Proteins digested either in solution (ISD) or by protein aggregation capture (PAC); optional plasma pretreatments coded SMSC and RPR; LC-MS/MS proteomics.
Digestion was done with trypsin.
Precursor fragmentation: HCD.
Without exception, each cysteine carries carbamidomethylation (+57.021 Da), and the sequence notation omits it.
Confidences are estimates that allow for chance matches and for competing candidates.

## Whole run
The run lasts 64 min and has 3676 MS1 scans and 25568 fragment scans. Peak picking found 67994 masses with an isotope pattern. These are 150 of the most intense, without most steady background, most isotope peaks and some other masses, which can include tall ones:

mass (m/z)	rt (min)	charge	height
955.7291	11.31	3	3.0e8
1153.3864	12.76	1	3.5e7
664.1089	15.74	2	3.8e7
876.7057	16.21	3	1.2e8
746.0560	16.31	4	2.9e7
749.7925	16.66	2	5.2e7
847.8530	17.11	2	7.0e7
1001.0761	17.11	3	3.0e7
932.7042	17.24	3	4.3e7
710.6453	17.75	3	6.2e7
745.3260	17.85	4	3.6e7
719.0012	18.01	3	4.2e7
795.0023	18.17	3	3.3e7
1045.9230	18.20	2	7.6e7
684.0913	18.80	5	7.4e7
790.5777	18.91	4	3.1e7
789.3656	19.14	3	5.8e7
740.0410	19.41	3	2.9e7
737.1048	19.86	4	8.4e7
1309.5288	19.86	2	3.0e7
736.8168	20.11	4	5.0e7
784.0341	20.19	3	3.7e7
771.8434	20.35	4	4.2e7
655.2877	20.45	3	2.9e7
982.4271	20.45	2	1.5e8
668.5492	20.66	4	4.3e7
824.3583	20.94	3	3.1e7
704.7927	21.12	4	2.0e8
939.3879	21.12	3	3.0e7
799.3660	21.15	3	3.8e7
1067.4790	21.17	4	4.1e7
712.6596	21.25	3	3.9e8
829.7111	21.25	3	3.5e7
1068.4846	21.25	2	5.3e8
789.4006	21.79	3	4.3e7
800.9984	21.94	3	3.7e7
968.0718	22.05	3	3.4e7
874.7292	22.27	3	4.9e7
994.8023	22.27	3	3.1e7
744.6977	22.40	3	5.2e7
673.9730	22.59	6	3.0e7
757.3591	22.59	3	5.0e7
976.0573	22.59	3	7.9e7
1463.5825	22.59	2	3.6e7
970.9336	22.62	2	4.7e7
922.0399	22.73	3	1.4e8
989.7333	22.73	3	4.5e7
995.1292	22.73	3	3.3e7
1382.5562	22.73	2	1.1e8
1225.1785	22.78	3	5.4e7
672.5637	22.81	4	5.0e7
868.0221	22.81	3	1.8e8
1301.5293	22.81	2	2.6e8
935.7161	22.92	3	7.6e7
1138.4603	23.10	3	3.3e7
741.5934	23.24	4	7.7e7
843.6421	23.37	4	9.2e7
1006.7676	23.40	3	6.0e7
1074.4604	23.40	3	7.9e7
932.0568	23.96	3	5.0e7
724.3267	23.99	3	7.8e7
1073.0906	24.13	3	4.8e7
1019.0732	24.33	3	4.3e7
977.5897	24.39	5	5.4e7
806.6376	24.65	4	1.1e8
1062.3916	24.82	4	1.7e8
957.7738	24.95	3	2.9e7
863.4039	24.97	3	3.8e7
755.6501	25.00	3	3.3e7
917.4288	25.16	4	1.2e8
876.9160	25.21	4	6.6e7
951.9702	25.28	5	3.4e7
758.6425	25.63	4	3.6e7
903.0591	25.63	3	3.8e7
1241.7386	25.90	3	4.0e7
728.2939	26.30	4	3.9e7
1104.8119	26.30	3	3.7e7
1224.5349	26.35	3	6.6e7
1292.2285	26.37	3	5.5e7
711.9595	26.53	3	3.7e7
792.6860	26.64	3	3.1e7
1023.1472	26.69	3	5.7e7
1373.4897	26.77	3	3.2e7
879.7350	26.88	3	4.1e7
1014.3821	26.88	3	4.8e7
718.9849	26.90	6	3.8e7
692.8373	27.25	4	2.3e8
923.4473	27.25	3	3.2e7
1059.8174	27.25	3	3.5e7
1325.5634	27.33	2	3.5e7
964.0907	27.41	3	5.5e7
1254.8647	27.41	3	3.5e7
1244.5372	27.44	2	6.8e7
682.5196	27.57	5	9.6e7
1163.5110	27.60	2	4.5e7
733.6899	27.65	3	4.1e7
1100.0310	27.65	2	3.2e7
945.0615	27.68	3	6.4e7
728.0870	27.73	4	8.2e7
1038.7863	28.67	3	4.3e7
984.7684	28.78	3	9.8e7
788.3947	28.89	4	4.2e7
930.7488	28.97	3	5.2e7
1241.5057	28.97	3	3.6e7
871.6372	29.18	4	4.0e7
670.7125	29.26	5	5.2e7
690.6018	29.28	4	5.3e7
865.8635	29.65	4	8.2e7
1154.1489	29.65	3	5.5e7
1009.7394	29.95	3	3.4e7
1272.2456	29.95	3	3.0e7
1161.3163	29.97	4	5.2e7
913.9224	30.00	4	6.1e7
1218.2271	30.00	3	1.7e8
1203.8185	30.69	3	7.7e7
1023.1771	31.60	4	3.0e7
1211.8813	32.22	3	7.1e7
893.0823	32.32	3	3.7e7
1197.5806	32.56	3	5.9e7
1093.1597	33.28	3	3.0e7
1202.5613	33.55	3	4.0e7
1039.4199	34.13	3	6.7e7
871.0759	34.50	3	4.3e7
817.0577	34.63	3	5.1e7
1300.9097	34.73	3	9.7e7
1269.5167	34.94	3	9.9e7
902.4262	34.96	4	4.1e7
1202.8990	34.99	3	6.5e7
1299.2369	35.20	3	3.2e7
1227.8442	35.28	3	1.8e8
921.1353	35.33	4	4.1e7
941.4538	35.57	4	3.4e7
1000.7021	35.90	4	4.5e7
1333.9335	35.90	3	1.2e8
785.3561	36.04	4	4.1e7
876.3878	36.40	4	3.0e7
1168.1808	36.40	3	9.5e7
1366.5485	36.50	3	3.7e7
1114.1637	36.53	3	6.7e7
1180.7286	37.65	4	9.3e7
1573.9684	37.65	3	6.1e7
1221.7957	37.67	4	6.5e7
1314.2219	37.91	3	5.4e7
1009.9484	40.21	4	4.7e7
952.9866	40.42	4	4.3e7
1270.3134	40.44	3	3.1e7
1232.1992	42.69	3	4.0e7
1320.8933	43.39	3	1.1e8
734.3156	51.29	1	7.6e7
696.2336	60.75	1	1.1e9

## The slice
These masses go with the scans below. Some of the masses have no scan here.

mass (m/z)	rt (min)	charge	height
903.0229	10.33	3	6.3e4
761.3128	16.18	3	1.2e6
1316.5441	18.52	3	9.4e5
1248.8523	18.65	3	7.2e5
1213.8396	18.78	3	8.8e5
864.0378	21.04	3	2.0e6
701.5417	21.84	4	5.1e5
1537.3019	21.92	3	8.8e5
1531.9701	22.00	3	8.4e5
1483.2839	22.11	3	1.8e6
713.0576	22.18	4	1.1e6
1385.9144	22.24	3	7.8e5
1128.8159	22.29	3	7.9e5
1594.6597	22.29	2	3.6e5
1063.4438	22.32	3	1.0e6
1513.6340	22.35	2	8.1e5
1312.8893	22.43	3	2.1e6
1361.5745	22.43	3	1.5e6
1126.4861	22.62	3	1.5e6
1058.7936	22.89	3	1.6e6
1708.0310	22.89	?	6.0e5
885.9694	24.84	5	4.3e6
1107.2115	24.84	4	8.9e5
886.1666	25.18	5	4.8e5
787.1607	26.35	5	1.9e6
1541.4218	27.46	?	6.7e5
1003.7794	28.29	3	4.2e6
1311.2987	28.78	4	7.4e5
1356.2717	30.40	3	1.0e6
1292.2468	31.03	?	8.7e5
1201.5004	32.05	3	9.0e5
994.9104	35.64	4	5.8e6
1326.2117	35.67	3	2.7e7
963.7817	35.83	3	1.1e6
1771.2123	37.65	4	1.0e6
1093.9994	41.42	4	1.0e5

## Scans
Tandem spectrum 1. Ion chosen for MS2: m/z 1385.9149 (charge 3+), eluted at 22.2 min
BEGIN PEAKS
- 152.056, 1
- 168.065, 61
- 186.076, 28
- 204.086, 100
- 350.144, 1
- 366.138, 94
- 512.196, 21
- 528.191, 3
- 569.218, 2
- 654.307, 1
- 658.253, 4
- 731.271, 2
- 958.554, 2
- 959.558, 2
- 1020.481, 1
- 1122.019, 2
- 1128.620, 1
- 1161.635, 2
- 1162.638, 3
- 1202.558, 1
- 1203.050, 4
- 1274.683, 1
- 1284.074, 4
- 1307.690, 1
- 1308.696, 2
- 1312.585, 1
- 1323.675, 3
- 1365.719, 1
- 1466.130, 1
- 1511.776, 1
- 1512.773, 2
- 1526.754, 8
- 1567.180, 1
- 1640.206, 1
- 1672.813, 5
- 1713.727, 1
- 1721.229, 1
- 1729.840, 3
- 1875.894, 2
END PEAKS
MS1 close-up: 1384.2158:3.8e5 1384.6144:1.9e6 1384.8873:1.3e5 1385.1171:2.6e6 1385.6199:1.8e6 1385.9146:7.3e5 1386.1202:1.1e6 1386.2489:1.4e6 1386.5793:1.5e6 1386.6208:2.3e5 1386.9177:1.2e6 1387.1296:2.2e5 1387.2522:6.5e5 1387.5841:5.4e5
Top hit: no confident match

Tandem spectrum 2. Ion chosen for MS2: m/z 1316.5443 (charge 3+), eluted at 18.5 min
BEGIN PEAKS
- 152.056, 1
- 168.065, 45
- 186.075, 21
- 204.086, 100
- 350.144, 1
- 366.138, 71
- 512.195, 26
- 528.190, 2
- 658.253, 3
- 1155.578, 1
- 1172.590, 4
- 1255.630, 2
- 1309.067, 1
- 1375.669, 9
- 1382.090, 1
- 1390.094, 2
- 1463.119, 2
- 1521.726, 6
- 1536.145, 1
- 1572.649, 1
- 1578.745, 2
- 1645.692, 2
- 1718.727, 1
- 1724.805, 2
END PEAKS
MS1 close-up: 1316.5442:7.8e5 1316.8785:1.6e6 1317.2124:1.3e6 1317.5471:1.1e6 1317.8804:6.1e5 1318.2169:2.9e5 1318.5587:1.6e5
Top hit: none found

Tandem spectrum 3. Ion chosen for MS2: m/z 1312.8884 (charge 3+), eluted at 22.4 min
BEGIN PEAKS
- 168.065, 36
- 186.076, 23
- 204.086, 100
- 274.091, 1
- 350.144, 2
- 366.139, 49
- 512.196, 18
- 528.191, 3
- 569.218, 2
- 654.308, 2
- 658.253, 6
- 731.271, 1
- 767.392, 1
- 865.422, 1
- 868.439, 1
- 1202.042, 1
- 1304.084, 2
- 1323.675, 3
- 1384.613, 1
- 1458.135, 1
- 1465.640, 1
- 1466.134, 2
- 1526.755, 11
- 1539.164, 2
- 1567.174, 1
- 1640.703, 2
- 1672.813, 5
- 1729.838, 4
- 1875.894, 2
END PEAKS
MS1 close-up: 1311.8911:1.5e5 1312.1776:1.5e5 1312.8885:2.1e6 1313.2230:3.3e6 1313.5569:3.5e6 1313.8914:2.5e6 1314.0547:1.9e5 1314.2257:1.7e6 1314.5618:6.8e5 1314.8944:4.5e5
Top hit: IVNETLYENTK plus an N-glycan near 2612 Da; its composition is open, taking the precursor as the M+1 isotope peak
Reliability: 0.90
Ion assignments: [(168.065, "HexNAc-2H2O oxonium"), (186.076, "HexNAc-H2O oxonium"), (204.086, "HexNAc oxonium"), (274.091, "NeuAc-H2O oxonium"), (366.139, "HexHexNAc oxonium"), (512.196, "HexHexNAcFuc oxonium"), (528.191, "Hex2HexNAc oxonium"), (654.308, "y5"), (767.392, "y6"), (865.422, "Y2++"), (868.439, "y7"), (1323.675, "Y0"), (1526.755, "Y1"), (1672.813, "Y1+Fuc"), (1729.838, "Y2"), (1875.894, "Y2+Fuc")]

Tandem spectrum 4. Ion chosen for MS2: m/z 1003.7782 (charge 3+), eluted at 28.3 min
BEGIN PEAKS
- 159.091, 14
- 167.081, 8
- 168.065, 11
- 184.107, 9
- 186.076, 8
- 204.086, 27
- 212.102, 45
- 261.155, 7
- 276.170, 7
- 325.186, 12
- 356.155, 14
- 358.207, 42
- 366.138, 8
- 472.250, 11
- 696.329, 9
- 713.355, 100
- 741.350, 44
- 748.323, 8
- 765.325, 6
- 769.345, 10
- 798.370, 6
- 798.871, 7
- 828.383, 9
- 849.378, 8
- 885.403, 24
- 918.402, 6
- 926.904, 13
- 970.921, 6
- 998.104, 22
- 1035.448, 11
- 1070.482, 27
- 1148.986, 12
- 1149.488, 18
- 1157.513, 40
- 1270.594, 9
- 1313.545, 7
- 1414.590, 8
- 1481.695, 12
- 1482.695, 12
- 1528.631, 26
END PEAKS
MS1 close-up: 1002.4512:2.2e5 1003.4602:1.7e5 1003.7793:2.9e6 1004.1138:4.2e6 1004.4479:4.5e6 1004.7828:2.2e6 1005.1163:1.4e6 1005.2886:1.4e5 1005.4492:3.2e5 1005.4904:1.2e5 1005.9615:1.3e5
Top hit: FKNDQDTWDYTNPNLSGQGDPGSNPNK
Reliability: 0.99
Ion assignments: [(159.091, "imm W"), (184.107, "internal-NP-CO"), (212.102, "internal-NP"), (261.155, "y2"), (276.170, "b2"), (325.186, "internal-PNL"), (356.155, "internal-PGSN"), (358.207, "y3"), (472.250, "y4"), (696.329, "y7-NH3"), (713.355, "y7"), (741.350, "y15++"), (748.323, "b6"), (798.370, "y16++"), (798.871, "y16++ 13C"), (828.383, "y8"), (849.378, "b7"), (885.403, "y9"), (918.402, "b15-NH3++"), (926.904, "b15++"), (998.104, "precursor-NH3+++"), (1035.448, "b8"), (1070.482, "y11"), (1148.986, "b20++"), (1149.488, "b20++ 13C"), (1157.513, "y12"), (1270.594, "y13"), (1313.545, "b10"), (1414.590, "b11"), (1481.695, "y15"), (1482.695, "y15 13C"), (1528.631, "b12")]

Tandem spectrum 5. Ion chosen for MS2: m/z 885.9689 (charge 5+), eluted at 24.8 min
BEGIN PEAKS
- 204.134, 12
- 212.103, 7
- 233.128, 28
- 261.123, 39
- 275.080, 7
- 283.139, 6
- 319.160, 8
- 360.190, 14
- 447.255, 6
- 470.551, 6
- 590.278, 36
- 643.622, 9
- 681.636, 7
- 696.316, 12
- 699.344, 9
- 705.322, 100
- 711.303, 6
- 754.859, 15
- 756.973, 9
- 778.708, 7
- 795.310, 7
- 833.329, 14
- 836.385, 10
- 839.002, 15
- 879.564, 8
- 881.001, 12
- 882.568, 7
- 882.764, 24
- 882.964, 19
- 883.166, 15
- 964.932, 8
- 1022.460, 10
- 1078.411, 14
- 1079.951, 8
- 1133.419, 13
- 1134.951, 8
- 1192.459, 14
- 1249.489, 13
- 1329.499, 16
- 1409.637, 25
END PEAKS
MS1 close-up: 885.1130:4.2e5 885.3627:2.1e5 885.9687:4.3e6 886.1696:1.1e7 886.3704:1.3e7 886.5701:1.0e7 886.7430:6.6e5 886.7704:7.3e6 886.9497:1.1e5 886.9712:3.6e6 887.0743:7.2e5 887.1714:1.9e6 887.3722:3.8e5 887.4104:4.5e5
Top hit: IGDTCDNNQDIDEDGHQNNLDNCPYVPNANQADHDKDGK
Reliability: 0.90
Ion assignments: [(204.134, "y2"), (212.103, "internal-PN"), (233.128, "internal-PY-CO"), (261.123, "internal-PY"), (275.080, "internal-NC"), (283.139, "internal-PNA"), (319.160, "y3"), (360.190, "internal-PYV"), (447.255, "y4"), (470.551, "y13+++"), (590.278, "y16+++"), (643.622, "y17+++"), (681.636, "y18+++"), (696.316, "y13-H2O++"), (699.344, "y6"), (705.322, "y13++"), (754.859, "y14++"), (836.385, "y15++"), (882.568, "precursor-NH3^5"), (882.764, "precursor-NH3^5 13C"), (882.964, "precursor-NH3^5 13C2"), (883.166, "precursor-NH3^5 13C3"), (964.932, "y17++"), (1078.411, "b19++"), (1133.419, "b10"), (1134.951, "b20++"), (1192.459, "b21++"), (1249.489, "b22++"), (1329.499, "b23++"), (1409.637, "y13")]

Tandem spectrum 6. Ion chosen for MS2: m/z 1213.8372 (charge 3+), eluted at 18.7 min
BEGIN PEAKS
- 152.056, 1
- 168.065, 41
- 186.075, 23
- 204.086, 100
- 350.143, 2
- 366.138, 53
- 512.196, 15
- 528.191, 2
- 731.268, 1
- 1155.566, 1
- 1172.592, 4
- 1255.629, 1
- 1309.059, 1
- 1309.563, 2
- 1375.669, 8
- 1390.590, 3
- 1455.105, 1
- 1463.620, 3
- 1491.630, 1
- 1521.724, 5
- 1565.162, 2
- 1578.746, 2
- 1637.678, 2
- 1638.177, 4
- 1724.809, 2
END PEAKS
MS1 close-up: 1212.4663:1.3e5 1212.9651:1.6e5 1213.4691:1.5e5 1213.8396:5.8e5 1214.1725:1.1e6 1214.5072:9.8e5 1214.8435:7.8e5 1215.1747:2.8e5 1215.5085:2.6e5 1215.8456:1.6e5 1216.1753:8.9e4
Top hit: no confident match

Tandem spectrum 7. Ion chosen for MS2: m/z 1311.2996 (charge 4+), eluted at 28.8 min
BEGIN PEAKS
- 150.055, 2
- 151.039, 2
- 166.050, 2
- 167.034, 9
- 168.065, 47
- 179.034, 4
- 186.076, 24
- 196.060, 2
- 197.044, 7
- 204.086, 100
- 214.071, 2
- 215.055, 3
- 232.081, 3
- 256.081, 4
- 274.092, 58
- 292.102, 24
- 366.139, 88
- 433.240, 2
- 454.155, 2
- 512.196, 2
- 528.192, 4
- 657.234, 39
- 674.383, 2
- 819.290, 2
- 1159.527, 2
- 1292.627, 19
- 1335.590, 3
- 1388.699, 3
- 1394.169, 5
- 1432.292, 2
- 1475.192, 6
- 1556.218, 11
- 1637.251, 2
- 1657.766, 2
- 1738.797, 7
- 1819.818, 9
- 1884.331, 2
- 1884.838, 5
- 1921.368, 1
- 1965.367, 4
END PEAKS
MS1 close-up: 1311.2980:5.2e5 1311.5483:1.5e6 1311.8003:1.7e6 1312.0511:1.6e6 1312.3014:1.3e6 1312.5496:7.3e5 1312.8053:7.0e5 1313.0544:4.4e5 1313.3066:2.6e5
Top hit: unknown

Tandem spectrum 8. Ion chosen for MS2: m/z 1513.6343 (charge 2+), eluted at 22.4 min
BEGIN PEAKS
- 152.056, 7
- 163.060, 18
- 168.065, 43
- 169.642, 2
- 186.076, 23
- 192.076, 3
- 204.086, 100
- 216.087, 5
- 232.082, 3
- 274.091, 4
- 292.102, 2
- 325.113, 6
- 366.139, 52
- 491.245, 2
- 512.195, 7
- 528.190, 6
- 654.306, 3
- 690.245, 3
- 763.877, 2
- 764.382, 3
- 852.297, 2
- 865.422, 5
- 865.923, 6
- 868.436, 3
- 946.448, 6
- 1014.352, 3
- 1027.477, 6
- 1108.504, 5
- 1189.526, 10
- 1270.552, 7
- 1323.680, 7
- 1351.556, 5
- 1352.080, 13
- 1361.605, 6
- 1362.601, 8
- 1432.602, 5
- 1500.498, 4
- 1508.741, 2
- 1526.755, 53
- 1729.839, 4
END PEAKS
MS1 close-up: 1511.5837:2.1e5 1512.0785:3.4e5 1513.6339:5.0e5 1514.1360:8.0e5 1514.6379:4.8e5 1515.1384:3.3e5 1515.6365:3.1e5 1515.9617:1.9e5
Top hit: IVNETLYENTK carrying about 1703 Da of N-glycan of unsettled composition
Reliability: 0.90
Ion assignments: [(168.065, "HexNAc-2H2O oxonium"), (186.076, "HexNAc-H2O oxonium"), (204.086, "HexNAc oxonium"), (366.139, "HexHexNAc oxonium"), (491.245, "y4"), (528.190, "Hex2HexNAc oxonium"), (654.306, "y5"), (763.877, "Y1++"), (764.382, "Y1++ 13C"), (865.422, "Y2++"), (865.923, "Y2++ 13C"), (868.436, "y7"), (946.448, "Y3++"), (1027.477, "Y4++"), (1108.504, "Y5++"), (1323.680, "Y0"), (1526.755, "Y1"), (1729.839, "Y2")]

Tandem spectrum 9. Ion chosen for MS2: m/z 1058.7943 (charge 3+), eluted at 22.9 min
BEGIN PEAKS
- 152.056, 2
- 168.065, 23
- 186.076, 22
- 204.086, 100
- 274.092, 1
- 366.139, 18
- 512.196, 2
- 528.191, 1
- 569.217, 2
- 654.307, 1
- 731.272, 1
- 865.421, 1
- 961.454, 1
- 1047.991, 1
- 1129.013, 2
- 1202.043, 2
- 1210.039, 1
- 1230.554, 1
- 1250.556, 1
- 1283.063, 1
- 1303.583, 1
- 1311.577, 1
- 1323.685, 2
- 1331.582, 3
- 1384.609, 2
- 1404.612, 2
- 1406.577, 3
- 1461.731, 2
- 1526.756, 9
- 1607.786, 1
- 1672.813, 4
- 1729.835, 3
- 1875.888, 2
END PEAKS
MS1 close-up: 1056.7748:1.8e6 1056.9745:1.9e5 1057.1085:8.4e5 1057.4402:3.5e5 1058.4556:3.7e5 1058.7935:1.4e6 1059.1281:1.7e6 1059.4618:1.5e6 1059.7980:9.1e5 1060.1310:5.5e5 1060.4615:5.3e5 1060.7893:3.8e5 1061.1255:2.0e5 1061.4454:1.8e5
Top hit: none found

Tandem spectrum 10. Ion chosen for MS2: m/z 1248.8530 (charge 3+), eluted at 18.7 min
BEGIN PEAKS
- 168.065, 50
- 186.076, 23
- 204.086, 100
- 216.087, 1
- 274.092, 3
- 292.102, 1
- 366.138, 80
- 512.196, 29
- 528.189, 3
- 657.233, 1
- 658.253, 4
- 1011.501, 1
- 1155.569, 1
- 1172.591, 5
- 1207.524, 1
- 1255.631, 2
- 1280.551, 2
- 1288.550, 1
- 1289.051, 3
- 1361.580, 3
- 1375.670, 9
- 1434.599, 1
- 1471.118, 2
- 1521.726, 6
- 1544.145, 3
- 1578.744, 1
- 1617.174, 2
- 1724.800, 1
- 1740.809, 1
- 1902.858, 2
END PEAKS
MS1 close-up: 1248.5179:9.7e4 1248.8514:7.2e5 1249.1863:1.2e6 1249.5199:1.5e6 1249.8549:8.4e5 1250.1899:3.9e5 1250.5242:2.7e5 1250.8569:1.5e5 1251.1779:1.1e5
Top hit: none found

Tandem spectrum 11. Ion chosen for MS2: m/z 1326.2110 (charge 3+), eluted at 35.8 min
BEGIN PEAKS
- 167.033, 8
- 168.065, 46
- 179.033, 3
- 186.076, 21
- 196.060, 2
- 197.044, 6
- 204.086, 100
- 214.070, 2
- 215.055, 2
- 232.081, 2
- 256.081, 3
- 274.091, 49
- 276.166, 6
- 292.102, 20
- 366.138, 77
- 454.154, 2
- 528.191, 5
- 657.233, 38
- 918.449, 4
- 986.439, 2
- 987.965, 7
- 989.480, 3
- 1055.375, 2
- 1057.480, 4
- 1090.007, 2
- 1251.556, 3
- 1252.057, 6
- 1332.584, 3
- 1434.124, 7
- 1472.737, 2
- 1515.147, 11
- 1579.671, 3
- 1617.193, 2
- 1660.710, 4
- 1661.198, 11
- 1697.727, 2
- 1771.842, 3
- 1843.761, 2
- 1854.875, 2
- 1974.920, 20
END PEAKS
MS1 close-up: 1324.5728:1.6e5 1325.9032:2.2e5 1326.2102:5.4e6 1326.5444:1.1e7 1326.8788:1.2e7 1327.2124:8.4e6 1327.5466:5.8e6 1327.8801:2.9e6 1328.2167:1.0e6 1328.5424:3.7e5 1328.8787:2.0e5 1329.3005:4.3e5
Top hit: VCQDCPLLAPLN[Glycan:HexNAc4Hex5NeuAc2]DTR
Reliability: 0.90
Ion assignments: [(168.065, "HexNAc-2H2O oxonium"), (186.076, "HexNAc-H2O oxonium"), (204.086, "HexNAc oxonium"), (274.091, "NeuAc-H2O oxonium"), (276.166, "y2"), (292.102, "NeuAc oxonium"), (366.138, "HexHexNAc oxonium"), (528.191, "Hex2HexNAc oxonium"), (657.233, "HexHexNAcNeuAc oxonium"), (986.439, "b8"), (987.965, "Y1++"), (1057.480, "b9"), (1251.556, "Y4++"), (1252.057, "Y4++ 13C"), (1332.584, "Y5++"), (1771.842, "Y0"), (1974.920, "Y1")]

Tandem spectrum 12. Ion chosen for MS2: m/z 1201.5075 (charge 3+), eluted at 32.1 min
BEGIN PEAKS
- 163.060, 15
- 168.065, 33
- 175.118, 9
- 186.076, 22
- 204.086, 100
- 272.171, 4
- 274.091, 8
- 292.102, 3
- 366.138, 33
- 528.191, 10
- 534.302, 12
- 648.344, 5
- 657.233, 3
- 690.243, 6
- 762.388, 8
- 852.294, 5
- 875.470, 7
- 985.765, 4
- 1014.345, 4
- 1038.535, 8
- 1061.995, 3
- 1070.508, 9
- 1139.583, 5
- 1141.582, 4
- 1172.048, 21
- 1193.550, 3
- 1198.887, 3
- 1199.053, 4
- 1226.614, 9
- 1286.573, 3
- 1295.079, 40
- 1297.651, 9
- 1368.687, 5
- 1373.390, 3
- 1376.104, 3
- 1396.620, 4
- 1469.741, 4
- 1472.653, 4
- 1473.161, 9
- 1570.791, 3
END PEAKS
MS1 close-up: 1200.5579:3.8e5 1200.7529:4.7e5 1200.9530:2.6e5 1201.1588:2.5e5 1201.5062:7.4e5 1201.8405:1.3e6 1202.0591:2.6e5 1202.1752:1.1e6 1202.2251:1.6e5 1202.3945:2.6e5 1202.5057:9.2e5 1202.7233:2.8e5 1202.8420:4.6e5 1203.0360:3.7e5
Top hit: MDPPCTNTTAASTYLNNPYVR plus an N-glycan near 1216 Da; its composition is open
Reliability: 0.90
Ion assignments: [(168.065, "HexNAc-2H2O oxonium"), (175.118, "y1"), (186.076, "HexNAc-H2O oxonium"), (204.086, "HexNAc oxonium"), (366.138, "HexHexNAc oxonium"), (528.191, "Hex2HexNAc oxonium"), (534.302, "y4"), (648.344, "y5"), (762.388, "y6"), (875.470, "y7"), (1038.535, "y8"), (1061.995, "y19-NH3++"), (1070.508, "y19++"), (1139.583, "y9"), (1193.550, "Y0++"), (1226.614, "y10"), (1295.079, "Y1++"), (1297.651, "y11"), (1368.687, "y12"), (1396.620, "Y2++"), (1469.741, "y13"), (1570.791, "y14")]

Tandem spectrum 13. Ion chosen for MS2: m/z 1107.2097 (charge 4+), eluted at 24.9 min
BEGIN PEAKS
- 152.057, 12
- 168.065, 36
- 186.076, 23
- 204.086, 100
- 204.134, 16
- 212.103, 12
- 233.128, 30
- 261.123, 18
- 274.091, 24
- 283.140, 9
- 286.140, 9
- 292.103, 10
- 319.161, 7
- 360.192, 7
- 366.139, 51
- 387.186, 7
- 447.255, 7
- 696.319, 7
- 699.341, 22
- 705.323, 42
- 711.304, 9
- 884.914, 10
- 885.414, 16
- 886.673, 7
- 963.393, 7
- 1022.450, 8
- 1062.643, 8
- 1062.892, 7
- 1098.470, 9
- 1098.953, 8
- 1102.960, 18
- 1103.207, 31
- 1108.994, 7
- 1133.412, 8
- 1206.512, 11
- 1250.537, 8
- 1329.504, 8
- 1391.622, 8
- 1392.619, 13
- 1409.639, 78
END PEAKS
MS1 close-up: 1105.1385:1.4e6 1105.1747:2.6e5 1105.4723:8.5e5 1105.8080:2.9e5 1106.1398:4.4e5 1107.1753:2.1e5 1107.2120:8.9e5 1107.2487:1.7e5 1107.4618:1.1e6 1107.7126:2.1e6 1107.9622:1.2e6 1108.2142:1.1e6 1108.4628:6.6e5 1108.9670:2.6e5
Same neutral mass as scan 5, in a different charge state and at about the same time. Shared peaks include that scan's b10, b23++, y2, y3, y4, y6, y13 and y13++.
Top hit: IGDTCDNNQDIDEDGHQNNLDNCPYVPNANQADHDKDGK
Reliability: 0.90
Ion assignments: [(204.134, "y2"), (212.103, "internal-PN"), (233.128, "internal-PY-CO"), (261.123, "internal-PY"), (283.140, "internal-PNA"), (286.140, "b3"), (319.161, "y3"), (360.192, "internal-PYV"), (387.186, "b4"), (447.255, "y4"), (696.319, "y13-H2O++"), (699.341, "y6"), (705.323, "y13++"), (884.914, "y16++"), (885.414, "y16++ 13C"), (1098.470, "y29+++"), (1102.960, "precursor-NH3++++"), (1103.207, "precursor-NH3++++ 13C"), (1133.412, "b10"), (1329.504, "b23++"), (1391.622, "y13-H2O"), (1392.619, "y13-NH3"), (1409.639, "y13")]

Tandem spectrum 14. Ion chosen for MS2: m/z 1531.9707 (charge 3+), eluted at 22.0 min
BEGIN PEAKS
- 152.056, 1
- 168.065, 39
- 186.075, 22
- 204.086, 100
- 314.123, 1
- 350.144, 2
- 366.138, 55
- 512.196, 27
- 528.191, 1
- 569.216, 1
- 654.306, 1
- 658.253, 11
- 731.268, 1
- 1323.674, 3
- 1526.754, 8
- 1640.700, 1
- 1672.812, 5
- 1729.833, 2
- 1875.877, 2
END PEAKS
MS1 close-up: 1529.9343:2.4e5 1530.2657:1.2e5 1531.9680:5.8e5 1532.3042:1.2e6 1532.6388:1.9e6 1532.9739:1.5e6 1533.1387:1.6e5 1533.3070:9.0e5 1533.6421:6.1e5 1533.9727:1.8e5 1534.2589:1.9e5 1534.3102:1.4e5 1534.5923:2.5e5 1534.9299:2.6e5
Top hit: unassigned

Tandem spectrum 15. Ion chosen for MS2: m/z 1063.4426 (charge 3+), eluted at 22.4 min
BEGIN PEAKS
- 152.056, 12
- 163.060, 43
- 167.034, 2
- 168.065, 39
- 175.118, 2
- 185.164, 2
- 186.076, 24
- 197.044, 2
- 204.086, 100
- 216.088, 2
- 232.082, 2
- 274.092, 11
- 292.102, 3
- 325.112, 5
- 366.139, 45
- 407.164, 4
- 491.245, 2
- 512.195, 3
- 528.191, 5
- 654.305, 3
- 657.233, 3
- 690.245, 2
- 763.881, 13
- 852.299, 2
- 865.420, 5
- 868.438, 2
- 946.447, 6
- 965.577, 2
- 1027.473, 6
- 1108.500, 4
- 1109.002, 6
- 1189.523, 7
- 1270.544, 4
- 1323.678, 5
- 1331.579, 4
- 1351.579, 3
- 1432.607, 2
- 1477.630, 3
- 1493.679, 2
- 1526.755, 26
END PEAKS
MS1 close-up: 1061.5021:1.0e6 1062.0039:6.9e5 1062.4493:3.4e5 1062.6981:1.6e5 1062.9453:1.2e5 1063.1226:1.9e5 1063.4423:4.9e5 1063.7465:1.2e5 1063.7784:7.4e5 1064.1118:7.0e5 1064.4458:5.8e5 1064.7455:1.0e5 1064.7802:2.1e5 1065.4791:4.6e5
Top hit: IVNETLYENTK, glycosylated (about 1865 Da of glycan, composition uncertain)
Reliability: 0.90
Ion assignments: [(168.065, "HexNAc-2H2O oxonium"), (185.164, "a2"), (186.076, "HexNAc-H2O oxonium"), (204.086, "HexNAc oxonium"), (366.139, "HexHexNAc oxonium"), (491.245, "y4"), (528.191, "Hex2HexNAc oxonium"), (654.305, "y5"), (763.881, "Y1++"), (865.420, "Y2++"), (868.438, "y7"), (946.447, "Y3++"), (1027.473, "Y4++"), (1108.500, "Y5++"), (1109.002, "Y5++ 13C"), (1323.678, "Y0"), (1526.755, "Y1")]

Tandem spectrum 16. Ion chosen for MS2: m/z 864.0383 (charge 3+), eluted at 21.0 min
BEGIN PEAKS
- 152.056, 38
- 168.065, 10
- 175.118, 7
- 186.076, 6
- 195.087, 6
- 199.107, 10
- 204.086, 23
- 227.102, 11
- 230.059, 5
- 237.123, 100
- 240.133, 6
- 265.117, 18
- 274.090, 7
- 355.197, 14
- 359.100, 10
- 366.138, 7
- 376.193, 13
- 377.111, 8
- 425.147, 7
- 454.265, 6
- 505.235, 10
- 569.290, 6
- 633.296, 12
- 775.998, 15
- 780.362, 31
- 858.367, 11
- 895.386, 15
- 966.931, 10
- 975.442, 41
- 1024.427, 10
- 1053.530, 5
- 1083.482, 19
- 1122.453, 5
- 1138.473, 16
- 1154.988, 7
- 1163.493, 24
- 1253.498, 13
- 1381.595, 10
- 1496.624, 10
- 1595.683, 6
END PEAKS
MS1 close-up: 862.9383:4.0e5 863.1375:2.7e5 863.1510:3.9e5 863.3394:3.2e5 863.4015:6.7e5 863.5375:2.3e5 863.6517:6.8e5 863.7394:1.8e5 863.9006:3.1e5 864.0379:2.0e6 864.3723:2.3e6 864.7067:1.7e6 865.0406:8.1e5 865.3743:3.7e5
Top hit: TYCSEPEKVDKDNEDFQESNR
Reliability: 0.99
Ion assignments: [(175.118, "y1"), (199.107, "internal-EP-CO"), (227.102, "internal-EP"), (237.123, "a2"), (265.117, "b2"), (355.197, "internal-PEK"), (359.100, "internal-CSE-H2O"), (376.193, "y3"), (377.111, "internal-CSE"), (425.147, "b3"), (454.265, "internal-PEKV"), (505.235, "y4"), (569.290, "internal-PEKVD"), (633.296, "y5"), (775.998, "y19+++"), (780.362, "y6"), (858.367, "precursor-NH3+++"), (895.386, "y7"), (966.931, "y16-NH3++"), (975.442, "y16++"), (1024.427, "y8"), (1083.482, "y18++"), (1138.473, "y9"), (1154.988, "y19-NH3++"), (1163.493, "y19++"), (1253.498, "y10"), (1381.595, "y11"), (1496.624, "y12"), (1595.683, "y13")]

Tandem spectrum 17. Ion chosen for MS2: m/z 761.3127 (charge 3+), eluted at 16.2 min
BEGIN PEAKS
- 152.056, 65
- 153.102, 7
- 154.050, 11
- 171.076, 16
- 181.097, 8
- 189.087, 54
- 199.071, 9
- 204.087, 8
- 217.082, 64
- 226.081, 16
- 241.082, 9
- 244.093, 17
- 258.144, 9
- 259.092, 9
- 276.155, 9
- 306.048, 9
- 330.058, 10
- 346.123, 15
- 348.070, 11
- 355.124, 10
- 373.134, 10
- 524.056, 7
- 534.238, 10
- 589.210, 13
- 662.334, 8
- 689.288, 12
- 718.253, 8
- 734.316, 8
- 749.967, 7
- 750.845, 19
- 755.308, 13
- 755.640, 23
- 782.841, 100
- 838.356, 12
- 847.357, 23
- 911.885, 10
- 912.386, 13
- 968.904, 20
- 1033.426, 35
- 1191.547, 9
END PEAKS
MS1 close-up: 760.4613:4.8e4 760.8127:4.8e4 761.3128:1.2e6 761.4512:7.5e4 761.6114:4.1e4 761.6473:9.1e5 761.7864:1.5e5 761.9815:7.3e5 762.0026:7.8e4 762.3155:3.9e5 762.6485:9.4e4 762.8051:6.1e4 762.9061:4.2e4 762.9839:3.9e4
Top hit: SEENEEPM[Oxidation]ETDQNAKEEEK
Reliability: 0.99
Ion assignments: [(189.087, "a2"), (199.071, "b2-H2O"), (217.082, "b2"), (226.081, "internal-EN-H2O"), (241.082, "internal-EE-H2O"), (244.093, "internal-EN"), (258.144, "y2-H2O"), (259.092, "internal-EE"), (276.155, "y2"), (346.123, "b3"), (355.124, "internal-EEN-H2O"), (373.134, "internal-EEN"), (534.238, "y4"), (589.210, "b5"), (662.334, "y5"), (689.288, "y17+++"), (718.253, "b6"), (734.316, "y12++"), (750.845, "y13-CH4SO++"), (755.308, "precursor-H2O+++"), (755.640, "precursor-NH3+++"), (782.841, "y13++"), (838.356, "y14-H2O++"), (847.357, "y14++"), (911.885, "y15++"), (912.386, "y15++ 13C"), (968.904, "y16++"), (1033.426, "y17++"), (1191.547, "y10")]

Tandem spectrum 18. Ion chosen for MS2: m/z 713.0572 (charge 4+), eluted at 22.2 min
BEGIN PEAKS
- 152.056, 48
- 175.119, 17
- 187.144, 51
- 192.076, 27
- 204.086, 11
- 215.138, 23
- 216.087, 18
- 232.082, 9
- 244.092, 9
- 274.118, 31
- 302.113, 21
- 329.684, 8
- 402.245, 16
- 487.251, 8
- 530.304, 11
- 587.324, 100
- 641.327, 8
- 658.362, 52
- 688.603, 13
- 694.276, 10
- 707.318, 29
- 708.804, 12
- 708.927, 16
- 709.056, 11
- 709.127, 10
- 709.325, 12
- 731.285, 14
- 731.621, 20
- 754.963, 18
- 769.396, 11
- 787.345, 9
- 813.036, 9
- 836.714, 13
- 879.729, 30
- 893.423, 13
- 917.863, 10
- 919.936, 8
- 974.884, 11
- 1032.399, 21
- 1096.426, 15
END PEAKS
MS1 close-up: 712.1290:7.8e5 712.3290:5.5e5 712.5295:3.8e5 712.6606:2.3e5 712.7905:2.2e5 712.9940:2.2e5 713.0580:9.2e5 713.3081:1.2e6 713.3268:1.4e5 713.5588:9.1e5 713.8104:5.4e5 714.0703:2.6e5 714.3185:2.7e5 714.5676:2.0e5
Top hit: DWEESKDDQKDAEEEGGDQAGQNIR
Reliability: 0.90
Ion assignments: [(175.119, "y1"), (244.092, "internal-DQ"), (274.118, "a2"), (302.113, "b2"), (329.684, "y6++"), (402.245, "y3"), (530.304, "y4"), (587.324, "y5"), (658.362, "y6"), (688.603, "b18+++"), (708.804, "precursor-NH3++++"), (709.056, "precursor-NH3++++ 13C"), (731.285, "b19+++"), (731.621, "b19+++ 13C"), (754.963, "b20+++"), (769.396, "y7-NH3"), (917.863, "b15++"), (974.884, "b17++"), (1032.399, "b18++"), (1096.426, "b19++")]

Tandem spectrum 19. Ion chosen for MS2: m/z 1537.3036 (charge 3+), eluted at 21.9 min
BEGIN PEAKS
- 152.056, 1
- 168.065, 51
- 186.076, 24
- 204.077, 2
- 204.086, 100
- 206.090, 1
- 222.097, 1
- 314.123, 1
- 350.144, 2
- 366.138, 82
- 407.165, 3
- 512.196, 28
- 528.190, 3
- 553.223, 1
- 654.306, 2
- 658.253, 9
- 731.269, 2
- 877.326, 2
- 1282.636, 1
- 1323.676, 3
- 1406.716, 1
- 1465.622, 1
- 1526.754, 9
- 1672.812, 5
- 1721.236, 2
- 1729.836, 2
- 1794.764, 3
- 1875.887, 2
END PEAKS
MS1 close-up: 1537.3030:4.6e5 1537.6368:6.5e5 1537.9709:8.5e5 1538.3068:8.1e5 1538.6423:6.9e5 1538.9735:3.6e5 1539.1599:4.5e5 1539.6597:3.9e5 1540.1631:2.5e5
Top hit: no peptide assigned

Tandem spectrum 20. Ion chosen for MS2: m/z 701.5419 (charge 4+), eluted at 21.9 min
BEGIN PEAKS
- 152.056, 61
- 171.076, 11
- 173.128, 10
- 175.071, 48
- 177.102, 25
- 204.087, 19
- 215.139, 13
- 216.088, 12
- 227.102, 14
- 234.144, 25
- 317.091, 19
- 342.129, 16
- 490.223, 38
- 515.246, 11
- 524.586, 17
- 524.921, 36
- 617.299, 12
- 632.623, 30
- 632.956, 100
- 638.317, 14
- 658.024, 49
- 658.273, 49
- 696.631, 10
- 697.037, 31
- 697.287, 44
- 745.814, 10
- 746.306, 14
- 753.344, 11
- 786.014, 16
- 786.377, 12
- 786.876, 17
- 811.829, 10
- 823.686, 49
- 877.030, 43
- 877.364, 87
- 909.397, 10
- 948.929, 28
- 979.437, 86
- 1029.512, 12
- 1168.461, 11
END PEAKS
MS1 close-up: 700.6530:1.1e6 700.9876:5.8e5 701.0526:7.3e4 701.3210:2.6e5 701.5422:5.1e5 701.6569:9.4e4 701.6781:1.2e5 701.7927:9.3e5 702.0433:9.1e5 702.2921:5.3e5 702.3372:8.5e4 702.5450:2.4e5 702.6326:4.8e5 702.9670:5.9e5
Top hit: SSCN[Deamidated]GTCGDREDKENIPEDSSMVSK
Reliability: 0.60
Lower-ranked matches: SSCNGTCGDREDKEN[Deamidated]IPEDSSMVSK, 0.15
Ion assignments, taking the likeliest candidate: [(175.071, "b2"), (234.144, "y2"), (317.091, "b3-H2O"), (342.129, "internal-PED"), (490.223, "y9++"), (638.317, "y6"), (658.024, "y23++++"), (658.273, "y23++++ 13C"), (697.037, "precursor-H2O++++"), (697.287, "precursor-NH3++++"), (753.344, "y7"), (823.686, "y22+++"), (877.030, "y23+++"), (877.364, "y23+++ 13C"), (979.437, "y9")]

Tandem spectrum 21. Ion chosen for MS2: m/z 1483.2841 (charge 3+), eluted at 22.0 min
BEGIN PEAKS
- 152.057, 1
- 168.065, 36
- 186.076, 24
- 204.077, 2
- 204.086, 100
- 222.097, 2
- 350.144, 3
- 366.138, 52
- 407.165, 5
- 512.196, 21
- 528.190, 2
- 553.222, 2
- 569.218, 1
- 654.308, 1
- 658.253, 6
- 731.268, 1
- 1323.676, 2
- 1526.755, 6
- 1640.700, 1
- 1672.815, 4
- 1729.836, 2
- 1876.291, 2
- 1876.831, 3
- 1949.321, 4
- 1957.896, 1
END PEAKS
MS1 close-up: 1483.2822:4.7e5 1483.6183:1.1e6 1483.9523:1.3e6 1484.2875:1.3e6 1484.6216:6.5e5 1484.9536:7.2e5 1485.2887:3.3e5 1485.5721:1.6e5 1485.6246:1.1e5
Top hit: unidentified

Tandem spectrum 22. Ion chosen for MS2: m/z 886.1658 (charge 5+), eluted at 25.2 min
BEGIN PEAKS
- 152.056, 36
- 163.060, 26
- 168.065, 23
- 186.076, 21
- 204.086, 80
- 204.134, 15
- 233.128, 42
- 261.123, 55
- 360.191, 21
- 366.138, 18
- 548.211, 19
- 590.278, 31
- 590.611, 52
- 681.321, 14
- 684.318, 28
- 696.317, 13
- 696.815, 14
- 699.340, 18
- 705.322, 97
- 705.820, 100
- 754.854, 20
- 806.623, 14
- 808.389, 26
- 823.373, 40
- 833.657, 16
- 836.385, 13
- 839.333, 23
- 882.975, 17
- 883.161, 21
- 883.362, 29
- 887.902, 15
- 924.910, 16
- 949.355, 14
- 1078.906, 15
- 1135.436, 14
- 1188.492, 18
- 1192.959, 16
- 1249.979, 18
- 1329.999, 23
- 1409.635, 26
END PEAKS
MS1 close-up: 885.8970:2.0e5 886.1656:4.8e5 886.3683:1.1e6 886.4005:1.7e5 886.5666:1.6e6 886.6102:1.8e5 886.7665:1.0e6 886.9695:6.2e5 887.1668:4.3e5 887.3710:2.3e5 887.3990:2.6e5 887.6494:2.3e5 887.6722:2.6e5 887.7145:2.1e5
Top hit: IGDTCDN[Deamidated]NQDIDEDGHQNNLDNCPYVPNANQADHDKDGK
Reliability: 0.20
Lower-ranked matches: IGDTCDNN[Deamidated]QDIDEDGHQNNLDNCPYVPNANQADHDKDGK, 0.20; IGDTCDNNQDIDEDGHQNN[Deamidated]LDNCPYVPNANQADHDKDGK, 0.20; IGDTCDNNQDIDEDGHQN[Deamidated]NLDNCPYVPNANQADHDKDGK, 0.15
Ion assignments, taking the likeliest candidate: [(204.134, "y2"), (360.191, "internal-PYV"), (590.278, "y16+++"), (590.611, "y16+++ 13C"), (696.317, "y13-H2O++"), (696.815, "y13-NH3++"), (699.340, "y6"), (705.322, "y13++"), (705.820, "y13++ 13C"), (754.854, "y14++"), (836.385, "y15++"), (1078.906, "b19++"), (1135.436, "b20++"), (1192.959, "b21++"), (1249.979, "b22++"), (1329.999, "b23++"), (1409.635, "y13")]

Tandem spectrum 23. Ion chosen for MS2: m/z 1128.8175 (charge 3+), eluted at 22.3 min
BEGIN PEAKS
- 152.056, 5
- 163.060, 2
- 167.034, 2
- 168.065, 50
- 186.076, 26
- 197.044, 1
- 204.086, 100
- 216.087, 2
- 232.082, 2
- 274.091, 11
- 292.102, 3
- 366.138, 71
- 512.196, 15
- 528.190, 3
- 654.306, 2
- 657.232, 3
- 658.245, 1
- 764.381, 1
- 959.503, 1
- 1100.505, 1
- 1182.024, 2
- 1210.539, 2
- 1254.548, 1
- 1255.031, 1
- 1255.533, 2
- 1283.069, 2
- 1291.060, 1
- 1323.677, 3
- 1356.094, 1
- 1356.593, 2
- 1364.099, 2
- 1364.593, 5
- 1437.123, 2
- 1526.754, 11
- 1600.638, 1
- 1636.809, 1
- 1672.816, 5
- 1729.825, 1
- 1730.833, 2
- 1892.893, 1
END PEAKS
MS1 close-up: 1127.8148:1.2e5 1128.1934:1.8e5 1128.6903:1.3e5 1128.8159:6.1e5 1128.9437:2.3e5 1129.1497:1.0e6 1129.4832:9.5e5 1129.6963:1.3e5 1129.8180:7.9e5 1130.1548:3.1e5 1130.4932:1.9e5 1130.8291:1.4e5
Top hit: unassigned

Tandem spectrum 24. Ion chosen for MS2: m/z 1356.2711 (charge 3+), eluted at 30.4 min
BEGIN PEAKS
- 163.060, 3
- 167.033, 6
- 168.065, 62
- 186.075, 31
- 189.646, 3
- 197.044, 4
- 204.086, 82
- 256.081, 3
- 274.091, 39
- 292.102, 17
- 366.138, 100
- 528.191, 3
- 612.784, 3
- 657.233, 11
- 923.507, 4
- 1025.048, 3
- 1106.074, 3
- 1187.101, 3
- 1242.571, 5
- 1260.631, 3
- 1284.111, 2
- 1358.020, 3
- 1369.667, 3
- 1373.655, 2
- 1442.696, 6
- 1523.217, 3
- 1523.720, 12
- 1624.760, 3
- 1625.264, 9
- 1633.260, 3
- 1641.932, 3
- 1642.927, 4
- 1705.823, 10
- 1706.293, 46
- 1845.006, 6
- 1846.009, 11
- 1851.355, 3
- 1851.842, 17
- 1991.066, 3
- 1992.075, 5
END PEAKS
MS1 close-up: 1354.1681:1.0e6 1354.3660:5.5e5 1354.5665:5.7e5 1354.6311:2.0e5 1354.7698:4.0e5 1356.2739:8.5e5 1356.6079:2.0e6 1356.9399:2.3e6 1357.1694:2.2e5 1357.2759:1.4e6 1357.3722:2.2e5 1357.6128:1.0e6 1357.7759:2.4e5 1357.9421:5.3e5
Top hit: no peptide assigned

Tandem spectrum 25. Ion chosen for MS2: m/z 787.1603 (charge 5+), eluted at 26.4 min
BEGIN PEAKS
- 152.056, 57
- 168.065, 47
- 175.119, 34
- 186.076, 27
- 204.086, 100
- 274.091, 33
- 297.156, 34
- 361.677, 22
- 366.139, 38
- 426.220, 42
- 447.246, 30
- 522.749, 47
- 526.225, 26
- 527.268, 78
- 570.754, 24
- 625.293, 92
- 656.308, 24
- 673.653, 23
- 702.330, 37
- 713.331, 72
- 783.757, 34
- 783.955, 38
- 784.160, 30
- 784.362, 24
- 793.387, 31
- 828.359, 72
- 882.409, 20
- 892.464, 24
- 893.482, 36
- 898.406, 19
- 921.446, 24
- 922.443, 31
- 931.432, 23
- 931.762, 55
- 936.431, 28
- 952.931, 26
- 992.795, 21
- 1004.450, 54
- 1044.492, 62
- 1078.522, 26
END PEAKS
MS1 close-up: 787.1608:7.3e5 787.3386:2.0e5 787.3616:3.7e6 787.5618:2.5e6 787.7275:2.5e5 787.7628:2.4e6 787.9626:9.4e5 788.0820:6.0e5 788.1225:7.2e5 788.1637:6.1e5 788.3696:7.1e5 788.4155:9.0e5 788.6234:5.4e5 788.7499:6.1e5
Top hit: VPGGGEQPAQPN[Deamidated]GWQYHSPSRPGSTAFPSQDGETGGHR
Reliability: 0.85
Ion assignments: [(175.119, "y1"), (297.156, "internal-QPA"), (426.220, "y4"), (526.225, "internal-PGGGEQ"), (527.268, "y5"), (570.754, "y11++"), (625.293, "b7"), (656.308, "y6"), (713.331, "y7"), (783.757, "precursor-NH3^5"), (783.955, "precursor-NH3^5 13C"), (784.160, "precursor-NH3^5 13C2"), (784.362, "precursor-NH3^5 13C3"), (793.387, "b9"), (828.359, "y8"), (882.409, "b26+++"), (921.446, "b10"), (931.432, "b27+++"), (931.762, "b27+++ 13C"), (992.795, "b29+++"), (1004.450, "y28+++")]

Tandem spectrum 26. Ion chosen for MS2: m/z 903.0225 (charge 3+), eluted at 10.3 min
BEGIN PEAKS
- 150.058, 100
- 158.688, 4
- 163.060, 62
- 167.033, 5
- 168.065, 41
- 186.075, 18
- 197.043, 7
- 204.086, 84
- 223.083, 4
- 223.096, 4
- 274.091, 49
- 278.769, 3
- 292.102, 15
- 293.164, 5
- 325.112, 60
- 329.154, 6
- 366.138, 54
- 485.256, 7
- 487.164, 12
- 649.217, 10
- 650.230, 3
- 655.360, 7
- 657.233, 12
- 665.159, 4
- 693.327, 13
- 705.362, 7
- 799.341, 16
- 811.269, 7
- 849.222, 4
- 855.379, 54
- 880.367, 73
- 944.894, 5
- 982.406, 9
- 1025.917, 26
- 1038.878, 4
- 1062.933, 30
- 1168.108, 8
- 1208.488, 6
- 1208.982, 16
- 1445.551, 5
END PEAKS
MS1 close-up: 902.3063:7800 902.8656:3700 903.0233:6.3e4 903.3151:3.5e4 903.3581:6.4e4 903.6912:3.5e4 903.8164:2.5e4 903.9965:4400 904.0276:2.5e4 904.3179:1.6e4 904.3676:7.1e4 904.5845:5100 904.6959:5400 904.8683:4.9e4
Top hit: no confident match

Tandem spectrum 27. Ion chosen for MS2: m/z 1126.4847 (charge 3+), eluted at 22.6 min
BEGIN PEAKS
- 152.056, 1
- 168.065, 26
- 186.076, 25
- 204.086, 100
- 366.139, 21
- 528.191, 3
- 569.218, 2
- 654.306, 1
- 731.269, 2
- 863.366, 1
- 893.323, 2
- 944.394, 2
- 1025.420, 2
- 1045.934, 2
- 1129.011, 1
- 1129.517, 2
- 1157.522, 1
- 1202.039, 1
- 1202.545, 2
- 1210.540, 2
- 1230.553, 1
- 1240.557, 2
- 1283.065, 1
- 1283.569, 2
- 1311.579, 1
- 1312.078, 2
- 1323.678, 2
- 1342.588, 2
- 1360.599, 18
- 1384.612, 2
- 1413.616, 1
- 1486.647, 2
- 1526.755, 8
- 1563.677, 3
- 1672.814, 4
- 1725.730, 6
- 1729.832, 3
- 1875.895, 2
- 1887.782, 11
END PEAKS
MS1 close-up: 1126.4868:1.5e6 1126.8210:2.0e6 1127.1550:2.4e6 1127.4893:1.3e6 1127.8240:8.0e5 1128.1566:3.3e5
Top hit: unidentified

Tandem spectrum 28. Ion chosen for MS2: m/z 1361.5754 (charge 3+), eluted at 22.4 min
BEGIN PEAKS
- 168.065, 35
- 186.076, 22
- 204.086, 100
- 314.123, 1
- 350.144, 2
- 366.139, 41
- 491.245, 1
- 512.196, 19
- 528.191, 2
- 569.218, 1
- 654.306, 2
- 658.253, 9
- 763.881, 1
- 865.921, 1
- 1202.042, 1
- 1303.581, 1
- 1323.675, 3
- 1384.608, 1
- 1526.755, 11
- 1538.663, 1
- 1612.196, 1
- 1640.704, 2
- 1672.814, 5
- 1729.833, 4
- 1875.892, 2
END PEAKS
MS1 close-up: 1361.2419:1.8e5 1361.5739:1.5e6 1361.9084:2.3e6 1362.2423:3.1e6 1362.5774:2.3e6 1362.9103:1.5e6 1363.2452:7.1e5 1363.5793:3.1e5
Top hit: IVNETLYENTK with an N-glycan of about 2758 Da, composition not settled, taking the precursor as the M+1 isotope peak
Reliability: 0.90
Ion assignments: [(168.065, "HexNAc-2H2O oxonium"), (186.076, "HexNAc-H2O oxonium"), (204.086, "HexNAc oxonium"), (366.139, "HexHexNAc oxonium"), (491.245, "y4"), (512.196, "HexHexNAcFuc oxonium"), (528.191, "Hex2HexNAc oxonium"), (654.306, "y5"), (763.881, "Y1++"), (1323.675, "Y0"), (1526.755, "Y1"), (1672.814, "Y1+Fuc"), (1729.833, "Y2"), (1875.892, "Y2+Fuc")]

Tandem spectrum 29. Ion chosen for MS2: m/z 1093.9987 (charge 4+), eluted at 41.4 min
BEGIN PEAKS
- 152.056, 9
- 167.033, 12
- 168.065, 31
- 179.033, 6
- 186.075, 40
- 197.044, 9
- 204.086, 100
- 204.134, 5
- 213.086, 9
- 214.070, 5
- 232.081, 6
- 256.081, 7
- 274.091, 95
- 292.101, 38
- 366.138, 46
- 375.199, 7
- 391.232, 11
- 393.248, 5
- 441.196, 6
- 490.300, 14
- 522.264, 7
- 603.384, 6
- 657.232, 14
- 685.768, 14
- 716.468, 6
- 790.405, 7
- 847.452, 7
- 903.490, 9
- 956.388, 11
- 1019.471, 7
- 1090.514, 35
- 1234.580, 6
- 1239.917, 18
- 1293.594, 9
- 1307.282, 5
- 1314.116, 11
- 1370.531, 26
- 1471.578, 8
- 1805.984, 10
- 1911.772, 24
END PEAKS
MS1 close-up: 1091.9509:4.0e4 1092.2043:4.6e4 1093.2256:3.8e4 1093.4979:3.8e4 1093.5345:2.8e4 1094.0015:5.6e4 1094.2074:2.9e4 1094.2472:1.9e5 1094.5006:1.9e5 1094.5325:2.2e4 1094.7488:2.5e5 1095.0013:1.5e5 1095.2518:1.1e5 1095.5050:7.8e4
Top hit: unknown

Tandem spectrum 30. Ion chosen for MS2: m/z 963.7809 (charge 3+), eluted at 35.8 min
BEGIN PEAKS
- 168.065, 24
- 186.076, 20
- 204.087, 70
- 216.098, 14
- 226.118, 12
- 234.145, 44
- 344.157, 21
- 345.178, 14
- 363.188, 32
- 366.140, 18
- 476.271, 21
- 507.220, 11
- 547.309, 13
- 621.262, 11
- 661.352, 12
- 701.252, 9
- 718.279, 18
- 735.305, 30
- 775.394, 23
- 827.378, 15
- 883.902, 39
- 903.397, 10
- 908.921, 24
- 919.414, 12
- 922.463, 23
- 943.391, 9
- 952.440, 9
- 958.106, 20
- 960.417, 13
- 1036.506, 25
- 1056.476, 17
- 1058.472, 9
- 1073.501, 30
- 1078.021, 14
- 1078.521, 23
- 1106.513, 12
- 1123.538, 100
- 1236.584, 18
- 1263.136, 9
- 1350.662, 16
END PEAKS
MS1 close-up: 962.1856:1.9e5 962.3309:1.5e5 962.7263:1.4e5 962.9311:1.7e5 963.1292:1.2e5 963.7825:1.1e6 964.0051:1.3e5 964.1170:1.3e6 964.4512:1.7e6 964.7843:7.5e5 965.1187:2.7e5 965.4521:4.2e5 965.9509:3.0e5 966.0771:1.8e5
Top hit: TNQYNNPAGLYSSENISNFNNALESK
Reliability: 0.99
Ion assignments: [(216.098, "b2"), (226.118, "internal-PAG"), (234.145, "y2"), (344.157, "b3"), (345.178, "y3-H2O"), (363.188, "y3"), (476.271, "y4"), (507.220, "b4"), (547.309, "y5"), (621.262, "b5"), (661.352, "y6"), (718.279, "b6-NH3"), (735.305, "b6"), (775.394, "y7"), (903.397, "b8"), (908.921, "y16++"), (922.463, "y8"), (943.391, "b9-NH3"), (958.106, "precursor-NH3+++"), (960.417, "b9"), (1036.506, "y9"), (1056.476, "b10-NH3"), (1073.501, "b10"), (1078.021, "y20++"), (1078.521, "y20++ 13C"), (1106.513, "y10-NH3"), (1123.538, "y10"), (1350.662, "y12")]

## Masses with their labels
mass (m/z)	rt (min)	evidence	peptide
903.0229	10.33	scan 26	not assigned
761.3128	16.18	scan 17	SEENEEPM[Oxidation]ETDQNAKEEEK
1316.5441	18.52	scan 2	not assigned
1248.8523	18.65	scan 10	not assigned
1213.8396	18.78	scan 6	not assigned
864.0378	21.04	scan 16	TYCSEPEKVDKDNEDFQESNR
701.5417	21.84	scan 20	SSCN[Deamidated]GTCGDREDKENIPEDSSMVSK (uncertain)
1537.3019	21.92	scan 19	not assigned
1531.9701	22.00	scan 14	not assigned
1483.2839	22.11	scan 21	not assigned
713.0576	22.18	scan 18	DWEESKDDQKDAEEEGGDQAGQNIR
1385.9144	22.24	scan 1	not assigned
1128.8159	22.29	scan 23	not assigned
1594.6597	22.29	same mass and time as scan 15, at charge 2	IVNETLYENTK, glycosylated (about 1865 Da of glycan, composition uncertain)
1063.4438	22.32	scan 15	IVNETLYENTK carrying about 1865 Da of N-glycan of unsettled composition
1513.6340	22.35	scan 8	IVNETLYENTK carrying about 1703 Da of N-glycan of unsettled composition
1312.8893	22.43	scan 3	IVNETLYENTK plus an N-glycan near 2612 Da; its composition is open, taking the precursor as the M+1 isotope peak
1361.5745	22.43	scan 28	IVNETLYENTK plus an N-glycan near 2758 Da; its composition is open, taking the precursor as the M+1 isotope peak
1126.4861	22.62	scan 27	not assigned
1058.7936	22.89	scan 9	not assigned
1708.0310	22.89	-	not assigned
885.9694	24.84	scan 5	IGDTCDNNQDIDEDGHQNNLDNCPYVPNANQADHDKDGK
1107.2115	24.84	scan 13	IGDTCDNNQDIDEDGHQNNLDNCPYVPNANQADHDKDGK
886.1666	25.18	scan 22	IGDTCDN[Deamidated]NQDIDEDGHQNNLDNCPYVPNANQADHDKDGK (only a guess)
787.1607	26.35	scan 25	VPGGGEQPAQPN[Deamidated]GWQYHSPSRPGSTAFPSQDGETGGHR
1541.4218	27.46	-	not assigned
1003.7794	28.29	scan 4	FKNDQDTWDYTNPNLSGQGDPGSNPNK
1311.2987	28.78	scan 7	not assigned
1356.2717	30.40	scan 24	not assigned
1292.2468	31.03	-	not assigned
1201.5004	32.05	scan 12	MDPPCTNTTAASTYLNNPYVR with an N-glycan of about 1216 Da, composition not settled
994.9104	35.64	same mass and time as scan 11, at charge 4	VCQDCPLLAPLN[Glycan:HexNAc4Hex5NeuAc2]DTR
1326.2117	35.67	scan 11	VCQDCPLLAPLN[Glycan:HexNAc4Hex5NeuAc2]DTR
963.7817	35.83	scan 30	TNQYNNPAGLYSSENISNFNNALESK
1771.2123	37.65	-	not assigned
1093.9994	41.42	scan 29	not assigned